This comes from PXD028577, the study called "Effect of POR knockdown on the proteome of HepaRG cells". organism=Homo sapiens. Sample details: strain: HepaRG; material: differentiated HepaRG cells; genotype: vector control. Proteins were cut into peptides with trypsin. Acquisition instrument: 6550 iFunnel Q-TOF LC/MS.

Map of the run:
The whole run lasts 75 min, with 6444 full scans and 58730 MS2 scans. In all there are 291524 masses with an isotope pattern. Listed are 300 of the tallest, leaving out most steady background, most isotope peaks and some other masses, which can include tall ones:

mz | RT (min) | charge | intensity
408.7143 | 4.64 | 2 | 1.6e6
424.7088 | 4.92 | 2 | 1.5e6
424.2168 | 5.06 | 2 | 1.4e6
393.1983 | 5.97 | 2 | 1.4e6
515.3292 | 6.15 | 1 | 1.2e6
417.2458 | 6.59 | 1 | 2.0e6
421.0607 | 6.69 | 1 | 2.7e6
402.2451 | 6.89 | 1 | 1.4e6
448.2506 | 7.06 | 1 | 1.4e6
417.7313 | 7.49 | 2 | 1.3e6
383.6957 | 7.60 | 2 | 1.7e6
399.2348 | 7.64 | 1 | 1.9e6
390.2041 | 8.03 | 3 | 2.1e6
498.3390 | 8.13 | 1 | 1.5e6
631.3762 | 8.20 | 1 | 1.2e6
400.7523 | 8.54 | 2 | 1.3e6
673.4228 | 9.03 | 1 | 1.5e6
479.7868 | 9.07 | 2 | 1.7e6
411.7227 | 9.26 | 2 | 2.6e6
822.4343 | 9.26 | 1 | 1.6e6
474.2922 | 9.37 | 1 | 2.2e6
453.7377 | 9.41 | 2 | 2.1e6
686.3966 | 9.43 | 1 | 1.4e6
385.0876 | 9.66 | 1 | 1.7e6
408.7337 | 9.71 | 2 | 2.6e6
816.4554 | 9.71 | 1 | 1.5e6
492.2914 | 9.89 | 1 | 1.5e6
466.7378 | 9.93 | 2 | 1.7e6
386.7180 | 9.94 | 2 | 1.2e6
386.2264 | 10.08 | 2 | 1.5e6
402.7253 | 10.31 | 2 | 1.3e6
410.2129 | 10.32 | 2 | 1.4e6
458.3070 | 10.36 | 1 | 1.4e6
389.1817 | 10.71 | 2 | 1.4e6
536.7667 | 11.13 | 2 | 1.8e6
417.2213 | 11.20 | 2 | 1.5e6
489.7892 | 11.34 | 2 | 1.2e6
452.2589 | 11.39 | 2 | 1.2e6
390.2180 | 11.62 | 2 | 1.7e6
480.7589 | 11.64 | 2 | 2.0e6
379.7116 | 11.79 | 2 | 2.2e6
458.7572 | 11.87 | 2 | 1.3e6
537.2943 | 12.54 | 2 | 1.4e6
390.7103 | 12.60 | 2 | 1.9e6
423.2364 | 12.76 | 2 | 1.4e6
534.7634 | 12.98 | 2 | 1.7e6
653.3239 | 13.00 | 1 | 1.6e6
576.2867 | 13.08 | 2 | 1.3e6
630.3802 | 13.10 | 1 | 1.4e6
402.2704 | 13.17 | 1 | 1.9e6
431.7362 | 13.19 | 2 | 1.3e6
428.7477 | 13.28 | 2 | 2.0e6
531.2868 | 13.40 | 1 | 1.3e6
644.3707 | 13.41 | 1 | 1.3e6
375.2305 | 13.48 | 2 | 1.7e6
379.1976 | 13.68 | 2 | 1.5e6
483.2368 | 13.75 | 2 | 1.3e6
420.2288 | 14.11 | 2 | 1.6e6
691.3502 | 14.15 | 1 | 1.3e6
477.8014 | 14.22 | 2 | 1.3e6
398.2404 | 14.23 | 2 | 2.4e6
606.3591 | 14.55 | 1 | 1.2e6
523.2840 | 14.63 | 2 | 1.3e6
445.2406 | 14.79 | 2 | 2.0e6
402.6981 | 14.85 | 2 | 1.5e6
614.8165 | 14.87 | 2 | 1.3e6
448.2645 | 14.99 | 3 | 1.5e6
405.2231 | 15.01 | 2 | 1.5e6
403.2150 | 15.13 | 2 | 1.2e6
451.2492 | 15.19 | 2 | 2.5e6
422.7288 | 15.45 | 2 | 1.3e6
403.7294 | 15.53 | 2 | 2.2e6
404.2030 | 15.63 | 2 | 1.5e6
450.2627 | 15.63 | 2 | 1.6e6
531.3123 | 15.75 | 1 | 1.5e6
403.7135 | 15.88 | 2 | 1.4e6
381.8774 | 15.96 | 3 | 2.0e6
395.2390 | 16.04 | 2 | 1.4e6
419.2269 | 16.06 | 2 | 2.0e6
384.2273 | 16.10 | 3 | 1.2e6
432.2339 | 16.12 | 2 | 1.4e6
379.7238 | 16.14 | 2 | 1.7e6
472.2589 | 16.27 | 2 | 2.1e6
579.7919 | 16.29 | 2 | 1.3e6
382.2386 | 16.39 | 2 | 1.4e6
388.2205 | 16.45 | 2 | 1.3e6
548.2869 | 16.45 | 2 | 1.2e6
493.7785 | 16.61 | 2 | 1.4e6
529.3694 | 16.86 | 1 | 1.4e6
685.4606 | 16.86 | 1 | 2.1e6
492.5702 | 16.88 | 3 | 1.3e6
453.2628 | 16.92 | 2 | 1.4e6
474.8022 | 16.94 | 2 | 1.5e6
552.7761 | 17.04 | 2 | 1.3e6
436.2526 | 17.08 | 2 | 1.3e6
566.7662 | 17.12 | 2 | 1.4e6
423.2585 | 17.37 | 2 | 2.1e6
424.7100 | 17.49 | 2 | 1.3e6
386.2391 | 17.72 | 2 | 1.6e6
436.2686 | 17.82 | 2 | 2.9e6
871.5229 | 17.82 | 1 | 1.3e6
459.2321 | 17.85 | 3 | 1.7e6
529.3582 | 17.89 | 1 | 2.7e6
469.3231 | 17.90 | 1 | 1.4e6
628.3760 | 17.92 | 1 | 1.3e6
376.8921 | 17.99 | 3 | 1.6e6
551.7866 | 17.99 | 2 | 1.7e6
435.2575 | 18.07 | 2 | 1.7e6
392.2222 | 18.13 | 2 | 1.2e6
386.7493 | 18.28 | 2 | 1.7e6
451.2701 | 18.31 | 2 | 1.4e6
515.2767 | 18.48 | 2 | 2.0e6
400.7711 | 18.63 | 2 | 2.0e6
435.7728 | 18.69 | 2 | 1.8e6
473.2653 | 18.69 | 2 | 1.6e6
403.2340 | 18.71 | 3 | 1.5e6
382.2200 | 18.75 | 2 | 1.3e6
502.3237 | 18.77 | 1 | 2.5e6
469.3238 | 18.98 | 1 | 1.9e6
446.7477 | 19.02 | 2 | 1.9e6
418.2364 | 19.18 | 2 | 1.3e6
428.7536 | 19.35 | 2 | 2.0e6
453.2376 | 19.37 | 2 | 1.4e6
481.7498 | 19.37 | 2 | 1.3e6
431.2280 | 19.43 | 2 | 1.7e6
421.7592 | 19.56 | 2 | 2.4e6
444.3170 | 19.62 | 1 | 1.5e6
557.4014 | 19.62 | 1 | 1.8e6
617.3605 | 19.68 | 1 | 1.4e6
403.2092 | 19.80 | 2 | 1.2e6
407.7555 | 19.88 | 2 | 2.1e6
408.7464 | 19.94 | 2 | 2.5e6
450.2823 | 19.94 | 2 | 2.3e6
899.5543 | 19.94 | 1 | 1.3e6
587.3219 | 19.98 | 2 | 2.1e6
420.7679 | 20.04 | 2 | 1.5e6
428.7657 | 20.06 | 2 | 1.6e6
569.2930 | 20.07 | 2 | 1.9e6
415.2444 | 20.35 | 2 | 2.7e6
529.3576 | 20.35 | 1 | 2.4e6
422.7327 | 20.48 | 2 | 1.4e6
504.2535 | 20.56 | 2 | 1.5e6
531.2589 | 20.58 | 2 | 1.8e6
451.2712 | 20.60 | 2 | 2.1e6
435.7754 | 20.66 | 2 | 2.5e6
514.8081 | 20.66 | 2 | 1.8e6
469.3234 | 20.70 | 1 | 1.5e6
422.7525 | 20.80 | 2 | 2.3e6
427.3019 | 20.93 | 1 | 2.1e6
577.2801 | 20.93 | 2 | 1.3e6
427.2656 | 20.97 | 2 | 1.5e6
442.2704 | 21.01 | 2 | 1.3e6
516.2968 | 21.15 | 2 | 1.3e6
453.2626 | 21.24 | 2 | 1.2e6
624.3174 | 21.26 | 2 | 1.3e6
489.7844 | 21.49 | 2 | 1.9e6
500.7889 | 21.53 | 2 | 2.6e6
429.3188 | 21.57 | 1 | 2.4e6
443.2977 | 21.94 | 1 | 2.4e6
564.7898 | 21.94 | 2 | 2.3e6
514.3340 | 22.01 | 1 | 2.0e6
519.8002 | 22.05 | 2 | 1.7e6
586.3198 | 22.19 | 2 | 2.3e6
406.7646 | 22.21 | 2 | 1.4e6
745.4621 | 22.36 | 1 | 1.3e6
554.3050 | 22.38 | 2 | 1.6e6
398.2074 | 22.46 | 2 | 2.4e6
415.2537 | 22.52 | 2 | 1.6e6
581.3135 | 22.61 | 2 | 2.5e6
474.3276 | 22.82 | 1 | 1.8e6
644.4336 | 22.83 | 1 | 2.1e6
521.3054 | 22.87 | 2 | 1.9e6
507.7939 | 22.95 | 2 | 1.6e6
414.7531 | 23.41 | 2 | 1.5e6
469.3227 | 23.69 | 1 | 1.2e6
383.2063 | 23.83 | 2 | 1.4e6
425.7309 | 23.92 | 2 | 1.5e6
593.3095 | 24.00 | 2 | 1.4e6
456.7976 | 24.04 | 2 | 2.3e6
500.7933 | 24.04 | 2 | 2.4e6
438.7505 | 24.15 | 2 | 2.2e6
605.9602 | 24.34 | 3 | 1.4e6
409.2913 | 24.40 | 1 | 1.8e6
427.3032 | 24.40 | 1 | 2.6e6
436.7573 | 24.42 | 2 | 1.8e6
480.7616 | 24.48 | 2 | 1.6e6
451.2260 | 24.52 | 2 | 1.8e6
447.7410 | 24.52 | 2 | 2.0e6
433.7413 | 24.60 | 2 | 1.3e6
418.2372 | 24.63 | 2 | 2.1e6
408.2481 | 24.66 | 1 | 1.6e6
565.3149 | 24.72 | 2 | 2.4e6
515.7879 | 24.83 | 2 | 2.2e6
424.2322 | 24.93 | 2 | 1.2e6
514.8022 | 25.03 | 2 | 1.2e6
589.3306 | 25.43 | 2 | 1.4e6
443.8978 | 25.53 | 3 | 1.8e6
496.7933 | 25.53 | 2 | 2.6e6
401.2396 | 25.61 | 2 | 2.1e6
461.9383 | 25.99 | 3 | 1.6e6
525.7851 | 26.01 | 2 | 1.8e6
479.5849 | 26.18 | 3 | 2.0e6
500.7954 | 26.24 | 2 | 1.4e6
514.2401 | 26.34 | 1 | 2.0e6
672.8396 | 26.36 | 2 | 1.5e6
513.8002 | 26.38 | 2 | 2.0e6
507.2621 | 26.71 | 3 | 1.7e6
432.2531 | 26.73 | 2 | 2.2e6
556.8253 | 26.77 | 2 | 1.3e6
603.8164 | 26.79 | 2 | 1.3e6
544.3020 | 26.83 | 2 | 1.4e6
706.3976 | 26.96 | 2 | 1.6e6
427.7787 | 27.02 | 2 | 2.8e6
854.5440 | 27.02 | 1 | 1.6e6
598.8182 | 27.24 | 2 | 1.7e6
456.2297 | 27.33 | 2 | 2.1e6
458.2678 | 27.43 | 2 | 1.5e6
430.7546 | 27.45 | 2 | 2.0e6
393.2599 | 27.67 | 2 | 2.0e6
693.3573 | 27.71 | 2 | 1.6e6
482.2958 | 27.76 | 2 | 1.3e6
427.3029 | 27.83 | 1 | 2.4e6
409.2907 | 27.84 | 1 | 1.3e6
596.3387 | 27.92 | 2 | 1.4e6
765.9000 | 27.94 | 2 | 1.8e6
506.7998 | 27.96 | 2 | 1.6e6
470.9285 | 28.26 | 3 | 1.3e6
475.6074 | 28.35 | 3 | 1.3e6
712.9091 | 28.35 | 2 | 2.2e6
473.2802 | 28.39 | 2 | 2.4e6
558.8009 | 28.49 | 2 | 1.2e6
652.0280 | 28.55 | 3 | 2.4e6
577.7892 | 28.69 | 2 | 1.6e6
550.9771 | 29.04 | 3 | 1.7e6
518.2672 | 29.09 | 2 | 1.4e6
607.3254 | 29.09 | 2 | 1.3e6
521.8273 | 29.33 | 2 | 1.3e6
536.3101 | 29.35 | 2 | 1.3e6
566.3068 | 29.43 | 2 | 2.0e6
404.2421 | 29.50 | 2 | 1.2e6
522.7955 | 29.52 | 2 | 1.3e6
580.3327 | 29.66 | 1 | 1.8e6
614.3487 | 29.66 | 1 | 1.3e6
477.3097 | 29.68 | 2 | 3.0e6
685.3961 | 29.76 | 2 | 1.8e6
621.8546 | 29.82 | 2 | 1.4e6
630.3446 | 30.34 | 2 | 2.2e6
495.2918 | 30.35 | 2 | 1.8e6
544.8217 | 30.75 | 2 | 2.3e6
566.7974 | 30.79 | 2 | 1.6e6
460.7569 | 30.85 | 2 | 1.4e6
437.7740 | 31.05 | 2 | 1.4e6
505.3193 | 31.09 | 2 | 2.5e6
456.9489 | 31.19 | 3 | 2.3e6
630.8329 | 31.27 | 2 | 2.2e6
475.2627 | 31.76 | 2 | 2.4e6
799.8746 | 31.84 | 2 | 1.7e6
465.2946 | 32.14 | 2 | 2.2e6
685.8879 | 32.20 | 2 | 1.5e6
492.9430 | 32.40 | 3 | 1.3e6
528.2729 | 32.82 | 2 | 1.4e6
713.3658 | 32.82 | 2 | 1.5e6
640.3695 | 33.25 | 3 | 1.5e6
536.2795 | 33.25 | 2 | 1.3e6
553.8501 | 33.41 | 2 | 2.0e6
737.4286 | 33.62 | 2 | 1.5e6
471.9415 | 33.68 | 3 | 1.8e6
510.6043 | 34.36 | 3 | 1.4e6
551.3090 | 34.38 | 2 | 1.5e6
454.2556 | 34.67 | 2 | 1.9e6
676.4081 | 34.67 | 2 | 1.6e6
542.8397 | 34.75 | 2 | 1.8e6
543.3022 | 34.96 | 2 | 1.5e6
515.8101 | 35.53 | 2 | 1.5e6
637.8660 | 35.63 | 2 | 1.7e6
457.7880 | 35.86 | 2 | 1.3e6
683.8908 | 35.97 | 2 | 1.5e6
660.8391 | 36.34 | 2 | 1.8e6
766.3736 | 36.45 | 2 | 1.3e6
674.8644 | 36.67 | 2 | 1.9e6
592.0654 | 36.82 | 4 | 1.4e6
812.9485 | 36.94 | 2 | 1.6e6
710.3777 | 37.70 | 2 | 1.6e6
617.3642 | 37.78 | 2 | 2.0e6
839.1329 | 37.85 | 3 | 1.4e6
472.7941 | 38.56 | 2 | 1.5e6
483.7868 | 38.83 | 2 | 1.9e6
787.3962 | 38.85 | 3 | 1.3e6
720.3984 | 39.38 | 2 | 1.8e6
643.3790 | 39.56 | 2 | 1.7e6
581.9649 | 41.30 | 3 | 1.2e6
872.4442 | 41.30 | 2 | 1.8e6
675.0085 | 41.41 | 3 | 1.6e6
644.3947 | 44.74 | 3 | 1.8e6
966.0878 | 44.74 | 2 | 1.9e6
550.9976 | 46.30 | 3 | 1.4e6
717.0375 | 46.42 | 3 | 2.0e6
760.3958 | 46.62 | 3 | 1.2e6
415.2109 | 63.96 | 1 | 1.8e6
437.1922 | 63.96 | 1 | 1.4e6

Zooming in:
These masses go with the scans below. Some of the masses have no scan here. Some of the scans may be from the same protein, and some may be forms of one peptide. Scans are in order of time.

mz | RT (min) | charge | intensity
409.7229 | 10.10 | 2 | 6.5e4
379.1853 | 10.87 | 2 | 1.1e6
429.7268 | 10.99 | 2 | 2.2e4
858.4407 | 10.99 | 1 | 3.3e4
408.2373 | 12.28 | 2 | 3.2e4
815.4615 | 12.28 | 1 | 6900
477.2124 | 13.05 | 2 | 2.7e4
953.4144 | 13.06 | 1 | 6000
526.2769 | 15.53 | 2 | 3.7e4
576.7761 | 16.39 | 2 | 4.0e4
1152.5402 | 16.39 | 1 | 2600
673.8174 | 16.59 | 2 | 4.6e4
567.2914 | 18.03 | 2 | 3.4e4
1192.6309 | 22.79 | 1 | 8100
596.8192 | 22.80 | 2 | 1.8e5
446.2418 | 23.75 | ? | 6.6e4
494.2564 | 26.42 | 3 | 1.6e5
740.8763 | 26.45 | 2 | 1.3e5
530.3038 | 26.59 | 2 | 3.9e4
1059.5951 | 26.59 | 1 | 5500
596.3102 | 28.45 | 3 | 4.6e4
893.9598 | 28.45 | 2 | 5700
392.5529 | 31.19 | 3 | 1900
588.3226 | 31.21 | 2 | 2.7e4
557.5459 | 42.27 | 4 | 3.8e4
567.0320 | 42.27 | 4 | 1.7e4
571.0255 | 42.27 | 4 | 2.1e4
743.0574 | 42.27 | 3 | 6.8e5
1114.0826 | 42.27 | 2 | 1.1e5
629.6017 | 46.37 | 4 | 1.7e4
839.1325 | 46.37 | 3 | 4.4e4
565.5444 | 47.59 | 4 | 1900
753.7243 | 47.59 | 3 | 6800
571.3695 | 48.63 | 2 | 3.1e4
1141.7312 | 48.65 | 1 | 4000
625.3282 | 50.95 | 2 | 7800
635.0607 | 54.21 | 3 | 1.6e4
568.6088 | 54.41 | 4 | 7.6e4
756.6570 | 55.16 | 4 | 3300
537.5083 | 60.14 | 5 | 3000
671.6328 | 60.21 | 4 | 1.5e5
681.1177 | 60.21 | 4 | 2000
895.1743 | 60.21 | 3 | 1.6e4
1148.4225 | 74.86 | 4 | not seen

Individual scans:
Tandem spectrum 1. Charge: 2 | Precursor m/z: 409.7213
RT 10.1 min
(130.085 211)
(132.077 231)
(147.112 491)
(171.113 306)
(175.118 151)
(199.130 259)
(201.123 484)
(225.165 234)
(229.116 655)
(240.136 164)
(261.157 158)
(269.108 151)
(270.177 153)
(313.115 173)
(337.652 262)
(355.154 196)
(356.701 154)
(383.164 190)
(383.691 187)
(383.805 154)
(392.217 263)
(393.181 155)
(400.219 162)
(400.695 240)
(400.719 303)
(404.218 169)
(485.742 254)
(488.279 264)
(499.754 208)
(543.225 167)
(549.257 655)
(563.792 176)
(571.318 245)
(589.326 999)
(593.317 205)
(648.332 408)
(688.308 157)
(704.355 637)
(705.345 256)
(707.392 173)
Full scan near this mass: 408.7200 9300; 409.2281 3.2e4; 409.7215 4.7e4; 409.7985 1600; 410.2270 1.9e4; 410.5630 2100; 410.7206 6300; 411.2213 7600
Interpretation: LGVSASER
Certainty: 99%
Source protein: Methionine--tRNA ligase, mitochondrial (MARS2, Q96GW9)
Assigned peaks: 171.113 b2, 175.118 y1, 270.177 b3, 400.719 parent-18^2, 549.257 y5, 648.332 y6, 688.308 y7-17, 705.345 y7

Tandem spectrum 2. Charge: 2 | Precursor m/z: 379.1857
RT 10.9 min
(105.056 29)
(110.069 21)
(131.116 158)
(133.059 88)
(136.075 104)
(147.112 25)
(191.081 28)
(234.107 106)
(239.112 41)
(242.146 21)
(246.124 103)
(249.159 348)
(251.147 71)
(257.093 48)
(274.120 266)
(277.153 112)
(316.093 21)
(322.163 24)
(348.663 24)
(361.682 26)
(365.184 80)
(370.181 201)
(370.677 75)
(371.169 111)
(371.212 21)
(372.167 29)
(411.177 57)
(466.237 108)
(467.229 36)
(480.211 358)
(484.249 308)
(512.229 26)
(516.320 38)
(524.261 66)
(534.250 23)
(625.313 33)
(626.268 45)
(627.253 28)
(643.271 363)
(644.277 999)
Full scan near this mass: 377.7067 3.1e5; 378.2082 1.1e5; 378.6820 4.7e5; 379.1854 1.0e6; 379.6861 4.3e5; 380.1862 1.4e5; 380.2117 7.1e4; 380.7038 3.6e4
Interpretation: AMAHEAK
Certainty: 70%
Close rivals: anything else (confidence 30%)
Source protein: Transient receptor potential cation channel subfamily M member 6 (TRPM6, Q9BX84), if the peptide is right
Assigned peaks: 110.069 imm. H, 147.112 y1, 246.124 a3, 274.120 b3, 370.181 parent-18^2, 370.677 parent-17^2, 411.177 b4, 466.237 y4-18, 467.229 y4-17, 484.249 y4

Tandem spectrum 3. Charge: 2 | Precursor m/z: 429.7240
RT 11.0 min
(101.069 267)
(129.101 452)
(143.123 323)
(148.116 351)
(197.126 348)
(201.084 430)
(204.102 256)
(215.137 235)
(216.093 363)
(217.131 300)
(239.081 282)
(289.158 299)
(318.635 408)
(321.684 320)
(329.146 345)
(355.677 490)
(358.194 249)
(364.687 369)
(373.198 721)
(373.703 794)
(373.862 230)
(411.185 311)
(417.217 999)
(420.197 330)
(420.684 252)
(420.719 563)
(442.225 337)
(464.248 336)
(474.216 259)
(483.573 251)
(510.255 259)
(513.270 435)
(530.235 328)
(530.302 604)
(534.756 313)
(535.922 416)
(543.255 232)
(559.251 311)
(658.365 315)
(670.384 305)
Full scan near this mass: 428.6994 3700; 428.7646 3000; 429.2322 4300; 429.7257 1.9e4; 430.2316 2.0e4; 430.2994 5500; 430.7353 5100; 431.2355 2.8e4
Interpretation: [+42.0106]-ASQLQNR
Certainty: 99%
Source protein: (3R)-3-hydroxyacyl-CoA dehydrogenase (HSD17B8, Q92506)
Assigned peaks: 101.069 imm. Q, 201.084 b2, 289.158 y2, 329.146 b3, 364.687 y6-17^2, 373.198 y6^2, 417.217 y3, 420.719 parent-18^2, 442.225 b4, 513.270 y4-17, 530.302 y4, 658.365 y5

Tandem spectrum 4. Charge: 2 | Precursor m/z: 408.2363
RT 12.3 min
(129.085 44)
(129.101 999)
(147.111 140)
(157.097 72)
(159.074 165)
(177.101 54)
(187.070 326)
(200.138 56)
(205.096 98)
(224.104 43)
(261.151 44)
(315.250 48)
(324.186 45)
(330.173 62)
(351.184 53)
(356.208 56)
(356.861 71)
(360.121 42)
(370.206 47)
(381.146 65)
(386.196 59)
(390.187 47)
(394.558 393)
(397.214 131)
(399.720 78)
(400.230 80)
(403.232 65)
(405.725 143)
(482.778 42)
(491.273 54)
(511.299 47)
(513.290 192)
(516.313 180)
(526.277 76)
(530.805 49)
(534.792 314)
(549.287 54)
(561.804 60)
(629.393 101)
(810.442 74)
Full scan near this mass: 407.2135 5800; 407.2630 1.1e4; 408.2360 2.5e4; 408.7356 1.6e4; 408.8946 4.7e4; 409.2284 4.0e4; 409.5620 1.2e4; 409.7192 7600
Interpretation: DALLQQK
Certainty: 99%
Source protein: Pyruvate dehydrogenase phosphatase regulatory subunit, mitochondrial (PDPR, Q8NCN5)
Assigned peaks: 129.101 y1-18, 147.111 y1, 159.074 a2, 187.070 b2, 370.206 internal-LQQ, 386.196 y3-17, 399.720 parent-17^2, 403.232 y3, 516.313 y4, 629.393 y5

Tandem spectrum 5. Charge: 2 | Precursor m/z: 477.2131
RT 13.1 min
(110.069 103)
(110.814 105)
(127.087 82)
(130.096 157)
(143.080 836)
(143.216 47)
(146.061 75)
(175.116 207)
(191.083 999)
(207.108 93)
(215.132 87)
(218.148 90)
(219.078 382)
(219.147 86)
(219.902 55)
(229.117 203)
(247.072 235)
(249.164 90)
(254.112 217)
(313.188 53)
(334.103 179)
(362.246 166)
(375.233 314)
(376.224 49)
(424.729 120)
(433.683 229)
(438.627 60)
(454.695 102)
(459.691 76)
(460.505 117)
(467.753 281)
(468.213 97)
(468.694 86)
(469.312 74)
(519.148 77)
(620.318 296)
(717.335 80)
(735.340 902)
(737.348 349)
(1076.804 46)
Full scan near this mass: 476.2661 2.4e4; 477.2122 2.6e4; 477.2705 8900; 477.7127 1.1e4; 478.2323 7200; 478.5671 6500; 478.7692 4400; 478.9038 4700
Interpretation: SMDNMTVR
Certainty: 95%
Source protein: Adrenodoxin, mitochondrial (FDX1, P10109)
Assigned peaks: 175.116 y1, 191.083 a2, 219.078 b2, 247.072 internal-MD, 334.103 b3, 375.233 y3, 468.213 parent-18^2, 468.694 parent-17^2, 620.318 y5, 717.335 y6-18, 735.340 y6

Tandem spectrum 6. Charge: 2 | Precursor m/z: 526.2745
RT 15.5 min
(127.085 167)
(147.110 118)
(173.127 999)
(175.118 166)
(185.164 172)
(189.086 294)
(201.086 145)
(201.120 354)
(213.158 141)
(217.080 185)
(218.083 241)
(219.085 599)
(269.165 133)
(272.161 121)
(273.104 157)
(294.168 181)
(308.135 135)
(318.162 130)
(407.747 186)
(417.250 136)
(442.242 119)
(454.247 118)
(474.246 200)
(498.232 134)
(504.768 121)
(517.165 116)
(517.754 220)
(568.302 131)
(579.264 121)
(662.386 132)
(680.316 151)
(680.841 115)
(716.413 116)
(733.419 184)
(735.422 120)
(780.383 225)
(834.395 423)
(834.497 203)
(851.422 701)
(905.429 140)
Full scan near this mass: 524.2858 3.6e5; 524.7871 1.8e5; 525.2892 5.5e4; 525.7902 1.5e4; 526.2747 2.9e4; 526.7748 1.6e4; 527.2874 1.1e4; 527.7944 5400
Interpretation: unknown

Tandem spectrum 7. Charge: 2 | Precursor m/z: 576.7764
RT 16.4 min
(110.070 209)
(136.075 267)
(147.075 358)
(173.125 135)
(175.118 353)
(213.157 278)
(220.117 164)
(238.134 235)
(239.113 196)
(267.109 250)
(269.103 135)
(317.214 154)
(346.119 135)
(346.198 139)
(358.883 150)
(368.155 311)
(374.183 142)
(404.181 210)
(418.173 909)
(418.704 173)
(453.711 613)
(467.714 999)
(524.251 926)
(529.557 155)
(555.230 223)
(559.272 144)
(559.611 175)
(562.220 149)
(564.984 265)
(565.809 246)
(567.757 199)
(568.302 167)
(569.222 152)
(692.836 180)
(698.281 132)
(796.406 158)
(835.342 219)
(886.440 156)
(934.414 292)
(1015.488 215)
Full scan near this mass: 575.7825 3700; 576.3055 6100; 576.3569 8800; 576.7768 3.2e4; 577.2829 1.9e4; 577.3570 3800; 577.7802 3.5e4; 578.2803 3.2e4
Interpretation: HETWSGHVIS
Certainty: 99%
Source protein: Calcium-regulated heat-stable protein 1 (CARHSP1, Q9Y2V2)
Assigned peaks: 110.070 imm. H, 213.157 internal-VI, 239.113 a2, 267.109 b2, 368.155 b3, 418.173 b7^2, 467.714 b8^2, 524.251 b9^2, 698.281 b6, 835.342 b7, 886.440 y8, 934.414 b8, 1015.488 y9

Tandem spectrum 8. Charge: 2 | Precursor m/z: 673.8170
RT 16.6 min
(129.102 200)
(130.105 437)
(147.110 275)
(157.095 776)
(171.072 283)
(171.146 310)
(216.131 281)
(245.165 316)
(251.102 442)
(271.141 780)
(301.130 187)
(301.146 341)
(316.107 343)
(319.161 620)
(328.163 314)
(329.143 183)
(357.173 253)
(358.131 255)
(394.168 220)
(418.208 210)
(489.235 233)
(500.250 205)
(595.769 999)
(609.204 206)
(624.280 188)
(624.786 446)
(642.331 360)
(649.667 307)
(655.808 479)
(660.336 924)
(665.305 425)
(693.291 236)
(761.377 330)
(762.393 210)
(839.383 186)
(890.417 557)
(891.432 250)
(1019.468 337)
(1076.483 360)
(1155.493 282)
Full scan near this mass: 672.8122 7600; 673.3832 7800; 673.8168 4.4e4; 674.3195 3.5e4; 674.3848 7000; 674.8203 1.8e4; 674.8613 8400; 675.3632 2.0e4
Interpretation: VGNGEETPMIGDK
Certainty: 99%
Source protein: Peptidyl-prolyl cis-trans isomerase FKBP5 (FKBP5, Q13451)
Assigned peaks: 129.102 a2, 147.110 y1, 157.095 b2, 271.141 b3, 301.146 y3-18, 319.161 y3, 328.163 b4, 358.131 internal-GNGE, 595.769 y11^2, 624.280 y12^2, 642.331 y6-18, 660.336 y6, 665.305 parent-17^2, 761.377 y7, 890.417 y8, 1019.468 y9, 1076.483 y10

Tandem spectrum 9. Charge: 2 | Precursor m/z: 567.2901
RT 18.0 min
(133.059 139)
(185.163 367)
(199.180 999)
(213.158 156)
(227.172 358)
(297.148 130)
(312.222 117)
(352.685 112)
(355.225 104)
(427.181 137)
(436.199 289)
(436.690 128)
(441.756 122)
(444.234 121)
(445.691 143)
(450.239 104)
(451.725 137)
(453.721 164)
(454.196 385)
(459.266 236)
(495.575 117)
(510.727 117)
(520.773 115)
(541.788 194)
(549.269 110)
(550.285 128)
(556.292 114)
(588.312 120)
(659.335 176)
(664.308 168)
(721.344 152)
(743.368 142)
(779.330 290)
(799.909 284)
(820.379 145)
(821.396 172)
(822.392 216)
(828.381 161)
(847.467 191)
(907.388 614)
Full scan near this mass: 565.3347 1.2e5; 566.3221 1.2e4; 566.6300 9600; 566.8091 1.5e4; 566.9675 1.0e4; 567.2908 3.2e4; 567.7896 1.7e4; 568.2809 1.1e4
Interpretation: ILQDDLTC[+57.0215]R
Certainty: 40%
Close rivals: anything else (confidence 60%)
Source protein: Prolow-density lipoprotein receptor-related protein 1 (LRP1, Q07954), if the peptide is right
Assigned peaks: 199.180 a2, 227.172 b2, 355.225 b3, 436.199 y3, 445.691 y7-17^2, 454.196 y7^2, 549.269 y4, 664.308 y5, 779.330 y6, 907.388 y7

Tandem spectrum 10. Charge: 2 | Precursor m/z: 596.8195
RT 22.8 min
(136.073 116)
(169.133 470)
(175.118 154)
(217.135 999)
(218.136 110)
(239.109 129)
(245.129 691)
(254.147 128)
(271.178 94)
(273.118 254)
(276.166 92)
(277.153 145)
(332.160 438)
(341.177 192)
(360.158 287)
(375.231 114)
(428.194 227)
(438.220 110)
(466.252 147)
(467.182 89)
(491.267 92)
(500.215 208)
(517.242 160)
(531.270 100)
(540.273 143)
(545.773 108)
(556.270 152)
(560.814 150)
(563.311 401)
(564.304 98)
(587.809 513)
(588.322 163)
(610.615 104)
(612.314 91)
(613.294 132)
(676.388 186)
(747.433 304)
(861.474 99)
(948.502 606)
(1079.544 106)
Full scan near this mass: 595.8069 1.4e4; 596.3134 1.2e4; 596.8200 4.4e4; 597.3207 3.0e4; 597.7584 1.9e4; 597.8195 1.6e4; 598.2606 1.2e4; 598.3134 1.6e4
Interpretation: LMSNALSTVTR
Certainty: 99%
Source protein: Mitochondrial carrier homolog 1 (MTCH1, Q9NZJ7)
Assigned peaks: 175.118 y1, 217.135 a2, 245.129 b2, 273.118 internal-SNA, 276.166 y2, 332.160 b3, 375.231 y3, 428.194 b4-18, 466.252 y9-17^2, 500.215 b5-17, 517.242 b5, 531.270 y10-18^2, 540.273 y10^2, 563.311 y5, 587.809 parent-18^2, 612.314 b6-18, 613.294 b6-17, 676.388 y6, 747.433 y7, 861.474 y8, 948.502 y9, 1079.544 y10

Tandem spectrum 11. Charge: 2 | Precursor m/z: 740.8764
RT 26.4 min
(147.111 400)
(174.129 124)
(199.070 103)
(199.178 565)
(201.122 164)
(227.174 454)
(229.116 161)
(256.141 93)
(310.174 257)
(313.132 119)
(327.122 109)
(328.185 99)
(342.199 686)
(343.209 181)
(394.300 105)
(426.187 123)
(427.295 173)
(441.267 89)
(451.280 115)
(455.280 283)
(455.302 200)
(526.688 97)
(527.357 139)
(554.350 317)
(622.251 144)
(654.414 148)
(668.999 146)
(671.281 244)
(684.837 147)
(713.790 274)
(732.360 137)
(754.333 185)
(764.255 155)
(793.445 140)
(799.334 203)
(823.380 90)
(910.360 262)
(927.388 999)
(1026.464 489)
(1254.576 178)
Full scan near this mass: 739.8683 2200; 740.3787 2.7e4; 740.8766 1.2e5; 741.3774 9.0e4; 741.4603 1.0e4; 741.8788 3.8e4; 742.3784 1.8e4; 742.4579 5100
Interpretation: LLDLVQQSC[+57.0215]NYK
Certainty: 99%
Source protein: NHP2-like protein 1 (SNU13, P55769)
Assigned peaks: 147.111 y1, 199.178 a2, 201.122 internal-LD-28, 227.174 b2, 229.116 internal-LD, 310.174 y2, 328.185 internal-DLV, 342.199 b3, 441.267 internal-LDLV, 455.280 b4, 554.350 b5, 671.281 y5, 732.360 parent-17^2, 793.445 b7-17, 799.334 y6, 910.360 y7-17, 927.388 y7, 1026.464 y8, 1254.576 y10

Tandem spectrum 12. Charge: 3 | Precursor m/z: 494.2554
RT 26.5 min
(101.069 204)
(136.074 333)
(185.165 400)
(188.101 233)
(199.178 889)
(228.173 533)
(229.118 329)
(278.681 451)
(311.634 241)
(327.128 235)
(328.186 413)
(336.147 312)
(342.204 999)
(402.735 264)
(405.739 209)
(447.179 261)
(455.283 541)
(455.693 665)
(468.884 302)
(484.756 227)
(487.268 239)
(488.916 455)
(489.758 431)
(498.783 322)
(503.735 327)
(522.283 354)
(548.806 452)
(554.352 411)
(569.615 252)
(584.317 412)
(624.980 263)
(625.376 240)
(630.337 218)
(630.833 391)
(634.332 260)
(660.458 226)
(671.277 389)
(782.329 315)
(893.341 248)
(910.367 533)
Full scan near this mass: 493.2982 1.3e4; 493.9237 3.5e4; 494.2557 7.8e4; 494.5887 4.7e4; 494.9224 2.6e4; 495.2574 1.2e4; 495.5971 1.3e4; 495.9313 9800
The same neutral mass as scan 11, in a different charge state and at about the same time. The peaks in common include scan 11's b3, b4, b5 and y5.
Interpretation: LLDLVQQSC[+57.0215]NYK
Certainty: 90%
Source protein: NHP2-like protein 1 (SNU13, P55769)
Assigned peaks: 101.069 imm. Q, 136.074 imm. Y, 199.178 a2, 328.186 internal-DLV, 336.147 y5^2, 342.204 b3, 455.283 b4, 455.693 y7-17^2, 554.352 b5, 671.277 y5, 910.367 y7-17

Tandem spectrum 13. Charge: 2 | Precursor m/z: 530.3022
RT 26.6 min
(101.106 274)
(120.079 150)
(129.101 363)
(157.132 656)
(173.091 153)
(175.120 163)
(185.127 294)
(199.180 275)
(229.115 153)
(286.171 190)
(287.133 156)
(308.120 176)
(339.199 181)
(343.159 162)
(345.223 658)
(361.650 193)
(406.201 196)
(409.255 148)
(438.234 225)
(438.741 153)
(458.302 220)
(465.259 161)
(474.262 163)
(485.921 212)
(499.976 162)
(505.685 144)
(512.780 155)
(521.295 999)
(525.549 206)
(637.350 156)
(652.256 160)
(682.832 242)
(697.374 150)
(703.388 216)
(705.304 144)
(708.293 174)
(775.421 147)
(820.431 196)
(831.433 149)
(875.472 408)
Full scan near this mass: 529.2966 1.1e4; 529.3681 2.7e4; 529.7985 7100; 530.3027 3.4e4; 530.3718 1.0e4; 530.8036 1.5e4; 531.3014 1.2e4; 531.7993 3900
Interpretation: IATANMLGIR
Certainty: 99%
Source protein: Large ribosomal subunit protein uL16m (MRPL16, Q9NX20)
Assigned peaks: 157.132 a2, 173.091 internal-AT, 175.120 y1, 185.127 b2, 286.171 b3, 287.133 internal-TAN, 339.199 b4-18, 345.223 y3, 438.234 y8^2, 458.302 y4, 521.295 parent-18^2, 697.374 b7-18, 703.388 y6, 875.472 y8

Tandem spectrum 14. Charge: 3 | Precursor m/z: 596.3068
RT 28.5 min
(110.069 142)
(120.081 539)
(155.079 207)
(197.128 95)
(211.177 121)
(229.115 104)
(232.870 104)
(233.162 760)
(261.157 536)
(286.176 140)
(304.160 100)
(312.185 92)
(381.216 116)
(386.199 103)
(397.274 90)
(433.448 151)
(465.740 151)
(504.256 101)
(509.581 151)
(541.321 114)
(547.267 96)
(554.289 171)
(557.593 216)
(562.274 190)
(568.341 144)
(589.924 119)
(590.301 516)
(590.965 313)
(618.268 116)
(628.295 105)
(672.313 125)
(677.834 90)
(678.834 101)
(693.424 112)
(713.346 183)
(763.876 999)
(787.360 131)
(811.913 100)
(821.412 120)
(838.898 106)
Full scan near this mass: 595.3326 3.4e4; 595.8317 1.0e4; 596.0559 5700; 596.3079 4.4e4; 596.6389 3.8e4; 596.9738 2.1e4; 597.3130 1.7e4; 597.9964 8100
Interpretation: FLTAVNLEHPEM[+15.9949]LEK
Certainty: 90%
Source protein: Glutathione S-transferase kappa 1 (GSTK1, Q9Y2Q3)
Assigned peaks: 110.069 imm. H, 120.081 imm. F, 233.162 a2, 261.157 b2, 286.176 internal-LTA, 386.199 internal-TAVN, 504.256 b9-18^2, 509.581 y13^3, 562.274 y9-18^2, 590.301 parent-18^3, 628.295 y10^2, 677.834 y11^2, 713.346 y12^2, 763.876 y13^2, 811.913 y14-17^2

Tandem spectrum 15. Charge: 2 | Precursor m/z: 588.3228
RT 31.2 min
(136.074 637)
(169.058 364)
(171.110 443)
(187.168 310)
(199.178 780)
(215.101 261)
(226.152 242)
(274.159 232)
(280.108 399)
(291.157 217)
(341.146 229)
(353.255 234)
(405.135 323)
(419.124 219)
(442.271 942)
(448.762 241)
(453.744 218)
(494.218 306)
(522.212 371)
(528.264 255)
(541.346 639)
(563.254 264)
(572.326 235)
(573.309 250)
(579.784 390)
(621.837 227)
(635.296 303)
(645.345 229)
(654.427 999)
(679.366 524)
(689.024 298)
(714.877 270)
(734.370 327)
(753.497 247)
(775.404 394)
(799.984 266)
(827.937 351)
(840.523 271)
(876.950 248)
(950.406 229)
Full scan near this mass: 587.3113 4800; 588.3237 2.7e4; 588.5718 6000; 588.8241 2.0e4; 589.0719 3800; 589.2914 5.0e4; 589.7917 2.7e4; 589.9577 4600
Interpretation: GDYSVLVPGLR
Certainty: 99%
Source protein: Prolow-density lipoprotein receptor-related protein 1 (LRP1, Q07954)
Assigned peaks: 136.074 imm. Y, 405.135 b4-18, 442.271 y4, 494.218 a5, 522.212 b5, 541.346 y5, 635.296 b6, 654.427 y6, 734.370 b7, 753.497 y7, 840.523 y8

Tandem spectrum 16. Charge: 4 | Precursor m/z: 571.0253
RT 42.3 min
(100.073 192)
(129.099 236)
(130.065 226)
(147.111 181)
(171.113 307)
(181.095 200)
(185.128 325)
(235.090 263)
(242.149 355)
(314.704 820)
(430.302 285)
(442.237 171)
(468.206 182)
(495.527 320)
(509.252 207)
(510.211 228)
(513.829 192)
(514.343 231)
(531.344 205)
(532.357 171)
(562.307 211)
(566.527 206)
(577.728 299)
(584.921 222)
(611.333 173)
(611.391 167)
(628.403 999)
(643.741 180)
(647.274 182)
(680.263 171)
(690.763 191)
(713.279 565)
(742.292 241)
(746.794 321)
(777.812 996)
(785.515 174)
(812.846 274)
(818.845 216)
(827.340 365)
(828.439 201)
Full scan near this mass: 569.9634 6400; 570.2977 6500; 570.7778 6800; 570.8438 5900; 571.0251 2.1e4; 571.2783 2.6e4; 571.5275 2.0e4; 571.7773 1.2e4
Interpretation: M[+15.9949]MITSQDVLHSWAVPTLGLK, carrying a calcium ion in place of two protons (+37.947 Da) at an undetermined site
Certainty: 25%
Close rivals: MM[+15.9949]ITSQDVLHSWAVPTLGLK and a calcium ion in place of two protons (+37.947 Da), position not fixed by the fragments (confidence 15%); anything else (confidence 60%)
The site of the modification is ambiguous.
Source protein: Cytochrome c oxidase subunit 2 (MT-CO2, P00403), if the peptide is right
Assigned peaks under the best match: 129.099 y1-18, 147.111 y1, 314.704 y6^2, 430.302 y4, 531.344 y5, 566.527 parent-18^4, 628.403 y6, 742.292 b12^2, 777.812 b13^2, 818.845 b14-17^2, 827.340 b14^2

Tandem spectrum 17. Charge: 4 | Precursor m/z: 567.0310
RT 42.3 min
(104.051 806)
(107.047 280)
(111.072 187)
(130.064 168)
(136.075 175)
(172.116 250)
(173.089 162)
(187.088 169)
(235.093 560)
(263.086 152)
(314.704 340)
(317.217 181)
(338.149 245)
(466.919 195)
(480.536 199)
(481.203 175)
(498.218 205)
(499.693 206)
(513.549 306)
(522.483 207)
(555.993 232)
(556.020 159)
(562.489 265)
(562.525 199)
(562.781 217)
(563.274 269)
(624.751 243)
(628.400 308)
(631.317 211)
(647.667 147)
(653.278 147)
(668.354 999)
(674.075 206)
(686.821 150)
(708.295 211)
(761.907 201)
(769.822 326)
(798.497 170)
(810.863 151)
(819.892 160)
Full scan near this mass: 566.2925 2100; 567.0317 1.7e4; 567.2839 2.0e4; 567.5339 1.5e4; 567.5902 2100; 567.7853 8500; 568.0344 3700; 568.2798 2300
Interpretation: MMITSQDVLHSWAVPTLGLK + a calcium ion in place of two protons (+37.947 Da) (site open)
Certainty: 30%
Close rivals: anything else (confidence 70%)
Source protein: Cytochrome c oxidase subunit 2 (MT-CO2, P00403), if the peptide is right
Assigned peaks: 104.051 imm. M, 235.093 a2, 263.086 b2, 314.704 y6^2, 317.217 y3, 562.525 parent-18^4, 562.781 parent-17^4, 628.400 y6, 668.354 y18^3, 769.822 b13^2, 798.497 y8

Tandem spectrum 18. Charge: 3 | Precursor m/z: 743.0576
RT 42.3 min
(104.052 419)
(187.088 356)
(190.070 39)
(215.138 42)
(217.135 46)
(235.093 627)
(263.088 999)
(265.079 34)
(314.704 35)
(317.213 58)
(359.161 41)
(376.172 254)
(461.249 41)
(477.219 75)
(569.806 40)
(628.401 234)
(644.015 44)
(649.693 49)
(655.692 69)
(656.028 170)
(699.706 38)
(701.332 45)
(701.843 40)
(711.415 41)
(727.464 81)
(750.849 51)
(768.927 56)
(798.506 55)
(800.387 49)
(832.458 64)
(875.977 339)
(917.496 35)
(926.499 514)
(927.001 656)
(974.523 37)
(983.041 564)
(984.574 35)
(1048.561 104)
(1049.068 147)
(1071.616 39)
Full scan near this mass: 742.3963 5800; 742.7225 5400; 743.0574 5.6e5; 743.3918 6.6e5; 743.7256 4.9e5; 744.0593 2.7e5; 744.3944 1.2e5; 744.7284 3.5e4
Interpretation: MMITSQDVLHSWAVPTLGLK
Certainty: 99%
Source protein: Cytochrome c oxidase subunit 2 (MT-CO2, P00403)
Assigned peaks: 104.052 imm. M, 215.138 internal-IT, 235.093 a2, 263.088 b2, 314.704 y6^2, 317.213 y3, 376.172 b3, 477.219 b4, 628.401 y6, 655.692 y18^3, 727.464 y7, 750.849 b13^2, 798.506 y8, 800.387 b14^2, 832.458 y15^2, 875.977 y16^2, 917.496 y17-18^2, 926.499 y17^2, 927.001 y17^2 iso1, 974.523 y18-17^2, 983.041 y18^2, 1048.561 y19^2, 1049.068 y19^2 iso1, 1071.616 y10

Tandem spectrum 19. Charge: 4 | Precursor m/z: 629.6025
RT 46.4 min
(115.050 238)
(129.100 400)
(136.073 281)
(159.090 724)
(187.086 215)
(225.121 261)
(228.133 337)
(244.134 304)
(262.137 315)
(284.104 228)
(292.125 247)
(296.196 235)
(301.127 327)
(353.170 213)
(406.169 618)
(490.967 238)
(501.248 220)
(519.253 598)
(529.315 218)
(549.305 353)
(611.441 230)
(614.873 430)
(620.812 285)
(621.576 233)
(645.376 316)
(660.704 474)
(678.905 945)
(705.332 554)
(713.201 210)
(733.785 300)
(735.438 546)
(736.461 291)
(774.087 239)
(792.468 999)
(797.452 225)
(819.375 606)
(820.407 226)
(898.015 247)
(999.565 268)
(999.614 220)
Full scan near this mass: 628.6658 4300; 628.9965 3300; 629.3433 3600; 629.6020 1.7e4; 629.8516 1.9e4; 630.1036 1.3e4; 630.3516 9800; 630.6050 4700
Interpretation: YQNIWNINLQLRPSLITGIMK
Certainty: 99%
Source protein: Glutathione S-transferase kappa 1 (GSTK1, Q9Y2Q3)
Assigned peaks: 129.100 y1-18, 136.073 imm. Y, 159.090 imm. W, 228.133 internal-NI, 292.125 b2, 301.127 internal-WN, 406.169 b3, 501.248 b4-18, 519.253 b4, 549.305 y5, 614.873 y11^2, 678.905 y12^2, 705.332 b5, 735.438 y13^2, 792.468 y14^2, 819.375 b6

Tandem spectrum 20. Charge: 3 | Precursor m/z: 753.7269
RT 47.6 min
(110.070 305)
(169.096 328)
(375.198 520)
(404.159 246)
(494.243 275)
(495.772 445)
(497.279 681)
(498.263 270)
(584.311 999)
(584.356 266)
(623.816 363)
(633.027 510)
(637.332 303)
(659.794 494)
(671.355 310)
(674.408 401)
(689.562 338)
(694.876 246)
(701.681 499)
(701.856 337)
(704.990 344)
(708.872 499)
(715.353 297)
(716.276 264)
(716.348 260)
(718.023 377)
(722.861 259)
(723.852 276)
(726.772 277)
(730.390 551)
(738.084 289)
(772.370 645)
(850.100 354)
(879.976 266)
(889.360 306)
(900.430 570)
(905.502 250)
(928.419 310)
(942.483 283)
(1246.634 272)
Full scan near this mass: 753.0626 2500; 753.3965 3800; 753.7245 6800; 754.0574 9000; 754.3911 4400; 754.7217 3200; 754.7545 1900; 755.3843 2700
Interpretation: FHAIYWPAFLLGAGMSPPQR
Certainty: 90%
Source protein: Methionine--tRNA ligase, mitochondrial (MARS2, Q96GW9)
Assigned peaks: 110.070 imm. H, 497.279 y4, 584.311 y5, 623.816 b10^2, 637.332 y12^2, 671.355 b11-18^2, 708.872 b12^2, 715.353 y6, 772.370 y7, 900.430 y9, 1246.634 b10

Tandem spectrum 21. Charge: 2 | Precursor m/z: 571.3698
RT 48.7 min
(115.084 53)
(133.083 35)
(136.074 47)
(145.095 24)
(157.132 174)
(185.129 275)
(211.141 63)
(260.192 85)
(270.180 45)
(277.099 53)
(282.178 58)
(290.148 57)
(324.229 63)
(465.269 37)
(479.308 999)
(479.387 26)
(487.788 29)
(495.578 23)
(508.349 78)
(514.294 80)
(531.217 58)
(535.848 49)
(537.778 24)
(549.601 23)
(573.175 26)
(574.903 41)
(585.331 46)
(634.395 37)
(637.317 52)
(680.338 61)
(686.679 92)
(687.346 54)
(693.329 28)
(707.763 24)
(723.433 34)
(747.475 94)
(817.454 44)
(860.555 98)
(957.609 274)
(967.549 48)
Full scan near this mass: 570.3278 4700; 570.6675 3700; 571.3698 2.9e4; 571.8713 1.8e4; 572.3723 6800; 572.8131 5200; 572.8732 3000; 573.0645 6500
Interpretation: ALPLLFNLIK
Certainty: 99%
Source protein: NLR family member X1 (NLRX1, Q86UT6)
Assigned peaks: 157.132 a2, 185.129 b2, 211.141 internal-LP, 260.192 y2, 282.178 b3, 324.229 internal-LPL, 479.308 y8^2, 508.349 b5, 535.848 y9^2, 634.395 y5, 747.475 y6, 860.555 y7, 957.609 y8

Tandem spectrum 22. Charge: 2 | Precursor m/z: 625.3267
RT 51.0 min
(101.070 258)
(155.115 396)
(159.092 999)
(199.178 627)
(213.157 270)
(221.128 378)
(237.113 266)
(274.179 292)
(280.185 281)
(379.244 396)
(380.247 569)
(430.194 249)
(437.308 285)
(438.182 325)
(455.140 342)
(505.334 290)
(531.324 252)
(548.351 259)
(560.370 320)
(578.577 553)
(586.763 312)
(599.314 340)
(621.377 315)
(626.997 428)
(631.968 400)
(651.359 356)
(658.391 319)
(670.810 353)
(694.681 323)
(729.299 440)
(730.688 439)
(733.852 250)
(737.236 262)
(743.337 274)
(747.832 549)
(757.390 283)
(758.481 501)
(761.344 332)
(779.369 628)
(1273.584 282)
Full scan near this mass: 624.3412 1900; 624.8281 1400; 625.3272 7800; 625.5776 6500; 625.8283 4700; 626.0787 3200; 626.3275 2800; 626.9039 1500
Interpretation: VLYLPSFFTY
Certainty: 50%
Close rivals: anything else (confidence 50%)
Source protein: Mitochondrial carrier homolog 1 (MTCH1, Q9NZJ7), if the peptide is right
Assigned peaks: 213.157 b2, 430.194 y3, 743.337 y6-18, 761.344 y6

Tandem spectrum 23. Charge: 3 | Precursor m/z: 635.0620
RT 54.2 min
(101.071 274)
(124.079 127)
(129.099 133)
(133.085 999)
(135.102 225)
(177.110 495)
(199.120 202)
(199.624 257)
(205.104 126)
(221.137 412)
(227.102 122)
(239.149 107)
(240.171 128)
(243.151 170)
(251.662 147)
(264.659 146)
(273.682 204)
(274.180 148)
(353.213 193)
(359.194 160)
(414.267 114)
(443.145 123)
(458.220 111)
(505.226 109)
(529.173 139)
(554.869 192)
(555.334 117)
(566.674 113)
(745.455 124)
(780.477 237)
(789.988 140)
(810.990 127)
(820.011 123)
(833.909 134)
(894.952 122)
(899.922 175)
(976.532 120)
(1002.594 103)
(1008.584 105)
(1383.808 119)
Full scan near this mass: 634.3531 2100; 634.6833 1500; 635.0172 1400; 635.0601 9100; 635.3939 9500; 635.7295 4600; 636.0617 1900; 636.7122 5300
Interpretation: no peptide assigned

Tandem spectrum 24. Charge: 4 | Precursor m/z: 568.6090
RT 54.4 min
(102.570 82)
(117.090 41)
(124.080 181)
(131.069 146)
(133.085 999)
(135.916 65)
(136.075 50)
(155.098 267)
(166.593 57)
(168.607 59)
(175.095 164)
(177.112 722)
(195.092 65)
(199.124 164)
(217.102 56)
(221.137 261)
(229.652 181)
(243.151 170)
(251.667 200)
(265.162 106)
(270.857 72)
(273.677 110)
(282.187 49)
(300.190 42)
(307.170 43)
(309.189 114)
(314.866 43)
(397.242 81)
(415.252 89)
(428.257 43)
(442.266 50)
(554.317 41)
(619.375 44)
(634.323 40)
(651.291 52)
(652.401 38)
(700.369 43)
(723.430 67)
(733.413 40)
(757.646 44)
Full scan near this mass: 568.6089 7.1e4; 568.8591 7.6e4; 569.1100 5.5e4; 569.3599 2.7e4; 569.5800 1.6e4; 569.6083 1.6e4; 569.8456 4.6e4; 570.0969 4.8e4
Interpretation: not identified

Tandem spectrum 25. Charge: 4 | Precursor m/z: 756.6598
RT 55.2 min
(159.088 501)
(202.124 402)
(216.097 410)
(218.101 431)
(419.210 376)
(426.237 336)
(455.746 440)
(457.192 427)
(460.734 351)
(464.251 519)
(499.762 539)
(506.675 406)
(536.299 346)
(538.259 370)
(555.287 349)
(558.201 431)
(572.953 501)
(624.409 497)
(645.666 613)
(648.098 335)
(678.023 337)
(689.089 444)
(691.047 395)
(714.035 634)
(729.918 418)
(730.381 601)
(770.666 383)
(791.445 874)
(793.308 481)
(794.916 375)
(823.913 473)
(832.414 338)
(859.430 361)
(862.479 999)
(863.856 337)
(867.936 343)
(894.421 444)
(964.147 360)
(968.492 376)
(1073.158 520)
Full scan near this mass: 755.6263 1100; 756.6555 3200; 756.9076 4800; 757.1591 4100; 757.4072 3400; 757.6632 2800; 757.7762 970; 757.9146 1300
Interpretation: QEPFHVVTPLLESWALSQVAGMPVFLK
Certainty: 60%
Close rivals: anything else (confidence 40%)
Source protein: Serine dehydratase-like (SDSL, Q96GA7), if the peptide is right
Assigned peaks: 159.088 imm. W, 419.210 b7^2, 460.734 b8-18^2, 730.381 b13-18^2, 791.445 y7, 823.913 b14-17^2, 832.414 b14^2, 859.430 b15-17^2, 862.479 y8, 867.936 b15^2

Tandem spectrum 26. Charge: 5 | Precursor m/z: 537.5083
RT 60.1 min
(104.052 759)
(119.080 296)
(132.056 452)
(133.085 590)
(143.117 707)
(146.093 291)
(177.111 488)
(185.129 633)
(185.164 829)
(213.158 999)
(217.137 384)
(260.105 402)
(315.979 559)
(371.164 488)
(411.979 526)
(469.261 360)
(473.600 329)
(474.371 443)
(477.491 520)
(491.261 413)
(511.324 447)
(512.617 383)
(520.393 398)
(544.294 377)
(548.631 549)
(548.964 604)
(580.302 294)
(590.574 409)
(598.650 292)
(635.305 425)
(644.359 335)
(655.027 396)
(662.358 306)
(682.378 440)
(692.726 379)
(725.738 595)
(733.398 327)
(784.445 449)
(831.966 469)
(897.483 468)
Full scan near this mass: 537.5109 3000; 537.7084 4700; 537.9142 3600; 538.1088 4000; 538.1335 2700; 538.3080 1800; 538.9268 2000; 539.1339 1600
Interpretation: LVLAGGPLGLMQAVLDHTIPYLHVR
Certainty: 90%
Source protein: Isovaleryl-CoA dehydrogenase, mitochondrial (IVD, P26440)
Assigned peaks: 104.052 imm. M, 185.164 a2, 213.158 b2, 511.324 b6, 655.027 y17^3, 682.378 y11^2, 692.726 y18^3, 784.445 y6

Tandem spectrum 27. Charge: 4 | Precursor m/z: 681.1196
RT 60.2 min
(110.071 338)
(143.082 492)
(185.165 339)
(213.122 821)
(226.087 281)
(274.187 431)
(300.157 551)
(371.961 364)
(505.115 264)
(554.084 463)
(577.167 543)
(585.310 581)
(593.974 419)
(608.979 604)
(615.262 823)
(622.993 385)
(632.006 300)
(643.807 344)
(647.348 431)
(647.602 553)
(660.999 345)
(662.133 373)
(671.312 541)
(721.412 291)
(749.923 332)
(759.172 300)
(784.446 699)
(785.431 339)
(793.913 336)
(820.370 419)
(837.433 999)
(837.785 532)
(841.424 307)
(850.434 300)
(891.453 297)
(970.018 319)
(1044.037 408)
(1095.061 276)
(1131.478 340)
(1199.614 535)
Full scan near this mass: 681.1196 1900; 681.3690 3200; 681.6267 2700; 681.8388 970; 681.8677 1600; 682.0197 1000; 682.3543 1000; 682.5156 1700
Interpretation: LVLAGGPLGLMQAVLDHTIPYLHVR + a calcium ion in place of two protons (+37.947 Da) (site open)
Certainty: 35%
Close rivals: anything else (confidence 65%)
Source protein: Isovaleryl-CoA dehydrogenase, mitochondrial (IVD, P26440), if the peptide is right
Assigned peaks: 110.071 imm. H, 185.165 a2, 274.187 y2, 784.446 y6, 841.424 y14-18^2, 850.434 y14^2

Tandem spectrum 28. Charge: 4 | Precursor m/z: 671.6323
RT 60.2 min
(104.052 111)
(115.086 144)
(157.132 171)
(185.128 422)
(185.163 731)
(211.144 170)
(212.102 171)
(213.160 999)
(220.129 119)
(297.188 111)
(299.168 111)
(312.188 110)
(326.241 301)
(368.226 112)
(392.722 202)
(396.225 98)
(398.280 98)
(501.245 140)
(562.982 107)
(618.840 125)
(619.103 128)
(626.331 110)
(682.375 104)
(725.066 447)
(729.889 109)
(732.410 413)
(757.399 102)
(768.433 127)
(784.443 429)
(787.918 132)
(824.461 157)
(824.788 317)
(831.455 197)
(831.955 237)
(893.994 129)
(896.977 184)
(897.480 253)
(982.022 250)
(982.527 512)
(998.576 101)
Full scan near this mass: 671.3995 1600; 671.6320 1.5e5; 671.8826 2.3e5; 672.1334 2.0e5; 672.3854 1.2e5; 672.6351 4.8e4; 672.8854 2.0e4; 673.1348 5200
Same neutral mass as scan 26, at another charge and at about the same time. Shared peaks include that scan's b2, y6 and y11^2.
Interpretation: LVLAGGPLGLMQAVLDHTIPYLHVR
Certainty: 90%
Source protein: Isovaleryl-CoA dehydrogenase, mitochondrial (IVD, P26440)
Assigned peaks: 104.052 imm. M, 157.132 internal-LA-28, 185.128 internal-LA, 185.163 a2, 211.144 internal-PL, 212.102 internal-GGP, 213.160 b2, 299.168 internal-QAV, 312.188 internal-TIP, 326.241 b3, 392.722 y6^2, 682.375 y11^2, 725.066 y19^3, 784.443 y6, 824.461 y23^3, 824.788 y23^3 iso1, 831.455 y14^2, 831.955 y14^2 iso1, 893.994 b18^2, 896.977 y15^2, 897.480 y15^2 iso1, 982.022 y17^2, 982.527 y17^2 iso1, 998.576 y8

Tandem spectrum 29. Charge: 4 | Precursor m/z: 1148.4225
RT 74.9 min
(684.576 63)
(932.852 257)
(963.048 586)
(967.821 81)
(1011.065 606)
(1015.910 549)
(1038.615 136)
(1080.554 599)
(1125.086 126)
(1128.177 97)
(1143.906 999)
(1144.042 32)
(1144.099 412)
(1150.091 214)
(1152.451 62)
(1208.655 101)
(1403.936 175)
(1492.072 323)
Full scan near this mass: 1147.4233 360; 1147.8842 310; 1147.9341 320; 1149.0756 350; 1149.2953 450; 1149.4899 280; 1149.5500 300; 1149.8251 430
Interpretation: none found

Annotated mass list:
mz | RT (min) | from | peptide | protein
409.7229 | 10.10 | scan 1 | LGVSASER | MARS2
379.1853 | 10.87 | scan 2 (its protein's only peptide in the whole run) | AMAHEAK (uncertain) | TRPM6, if the peptide is right (rests on one peptide)
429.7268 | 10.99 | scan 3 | [+42.0106]-ASQLQNR | HSD17B8
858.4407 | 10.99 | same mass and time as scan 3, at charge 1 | [+42.0106]-ASQLQNR | HSD17B8
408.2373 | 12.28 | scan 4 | DALLQQK | PDPR
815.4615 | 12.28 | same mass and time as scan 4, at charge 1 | DALLQQK | PDPR
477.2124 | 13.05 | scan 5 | SMDNMTVR | FDX1
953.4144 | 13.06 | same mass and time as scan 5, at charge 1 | SMDNMTVR | FDX1
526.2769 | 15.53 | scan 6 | unassigned | -
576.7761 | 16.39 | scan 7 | HETWSGHVIS | CARHSP1
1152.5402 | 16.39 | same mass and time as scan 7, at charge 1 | HETWSGHVIS | CARHSP1
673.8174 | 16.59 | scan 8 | VGNGEETPMIGDK | FKBP5
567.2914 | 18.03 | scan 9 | ILQDDLTC[+57.0215]R (only a guess) | LRP1, if the peptide is right
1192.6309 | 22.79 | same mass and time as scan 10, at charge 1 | LMSNALSTVTR | MTCH1
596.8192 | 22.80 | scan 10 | LMSNALSTVTR | MTCH1
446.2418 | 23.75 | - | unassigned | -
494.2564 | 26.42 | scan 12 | LLDLVQQSC[+57.0215]NYK | SNU13
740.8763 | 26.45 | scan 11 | LLDLVQQSC[+57.0215]NYK | SNU13
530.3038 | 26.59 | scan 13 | IATANMLGIR | MRPL16
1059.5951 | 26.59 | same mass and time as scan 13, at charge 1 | IATANMLGIR | MRPL16
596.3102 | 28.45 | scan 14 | FLTAVNLEHPEM[+15.9949]LEK | GSTK1
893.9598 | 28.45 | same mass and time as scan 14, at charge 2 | FLTAVNLEHPEM[+15.9949]LEK | GSTK1
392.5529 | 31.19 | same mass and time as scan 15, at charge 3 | GDYSVLVPGLR | LRP1
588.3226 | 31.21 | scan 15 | GDYSVLVPGLR | LRP1
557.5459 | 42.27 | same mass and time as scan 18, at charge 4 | MMITSQDVLHSWAVPTLGLK | MT-CO2
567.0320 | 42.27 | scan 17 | MMITSQDVLHSWAVPTLGLK with a calcium ion in place of two protons (+37.947 Da) (unlocalised) (only a guess) | MT-CO2, if the peptide is right
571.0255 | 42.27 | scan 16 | M[+15.9949]MITSQDVLHSWAVPTLGLK + a calcium ion in place of two protons (+37.947 Da) (site open) (only a guess) | MT-CO2, if the peptide is right
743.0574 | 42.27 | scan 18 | MMITSQDVLHSWAVPTLGLK | MT-CO2
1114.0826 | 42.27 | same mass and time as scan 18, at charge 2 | MMITSQDVLHSWAVPTLGLK | MT-CO2
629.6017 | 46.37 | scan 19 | YQNIWNINLQLRPSLITGIMK | GSTK1
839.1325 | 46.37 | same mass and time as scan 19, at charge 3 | YQNIWNINLQLRPSLITGIMK | GSTK1
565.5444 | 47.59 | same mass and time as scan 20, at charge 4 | FHAIYWPAFLLGAGMSPPQR | MARS2
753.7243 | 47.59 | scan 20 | FHAIYWPAFLLGAGMSPPQR | MARS2
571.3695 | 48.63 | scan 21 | ALPLLFNLIK | NLRX1
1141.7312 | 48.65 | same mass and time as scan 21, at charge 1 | ALPLLFNLIK | NLRX1
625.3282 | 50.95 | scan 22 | VLYLPSFFTY (uncertain) | MTCH1, if the peptide is right
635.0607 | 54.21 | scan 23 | unassigned | -
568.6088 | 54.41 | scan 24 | unassigned | -
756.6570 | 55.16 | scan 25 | QEPFHVVTPLLESWALSQVAGMPVFLK (uncertain) | SDSL, if the peptide is right
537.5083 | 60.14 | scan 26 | LVLAGGPLGLMQAVLDHTIPYLHVR | IVD
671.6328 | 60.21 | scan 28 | LVLAGGPLGLMQAVLDHTIPYLHVR | IVD
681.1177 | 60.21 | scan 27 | LVLAGGPLGLMQAVLDHTIPYLHVR + a calcium ion in place of two protons (+37.947 Da) (site open) (only a guess) | IVD, if the peptide is right
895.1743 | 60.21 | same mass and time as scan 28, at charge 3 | LVLAGGPLGLMQAVLDHTIPYLHVR | IVD
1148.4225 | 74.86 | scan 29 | unassigned | -

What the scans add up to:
- Scans 1 and 20: 2 peptides of Methionine--tRNA ligase, mitochondrial (MARS2, Q96GW9). These scans cover residues 315-334 and 539-546 of its 593 residues.
- Scans 14 and 19: 2 peptides of Glutathione S-transferase kappa 1 (GSTK1, Q9Y2Q3). These scans cover residues 29-49 and 102-116 of its 226 residues.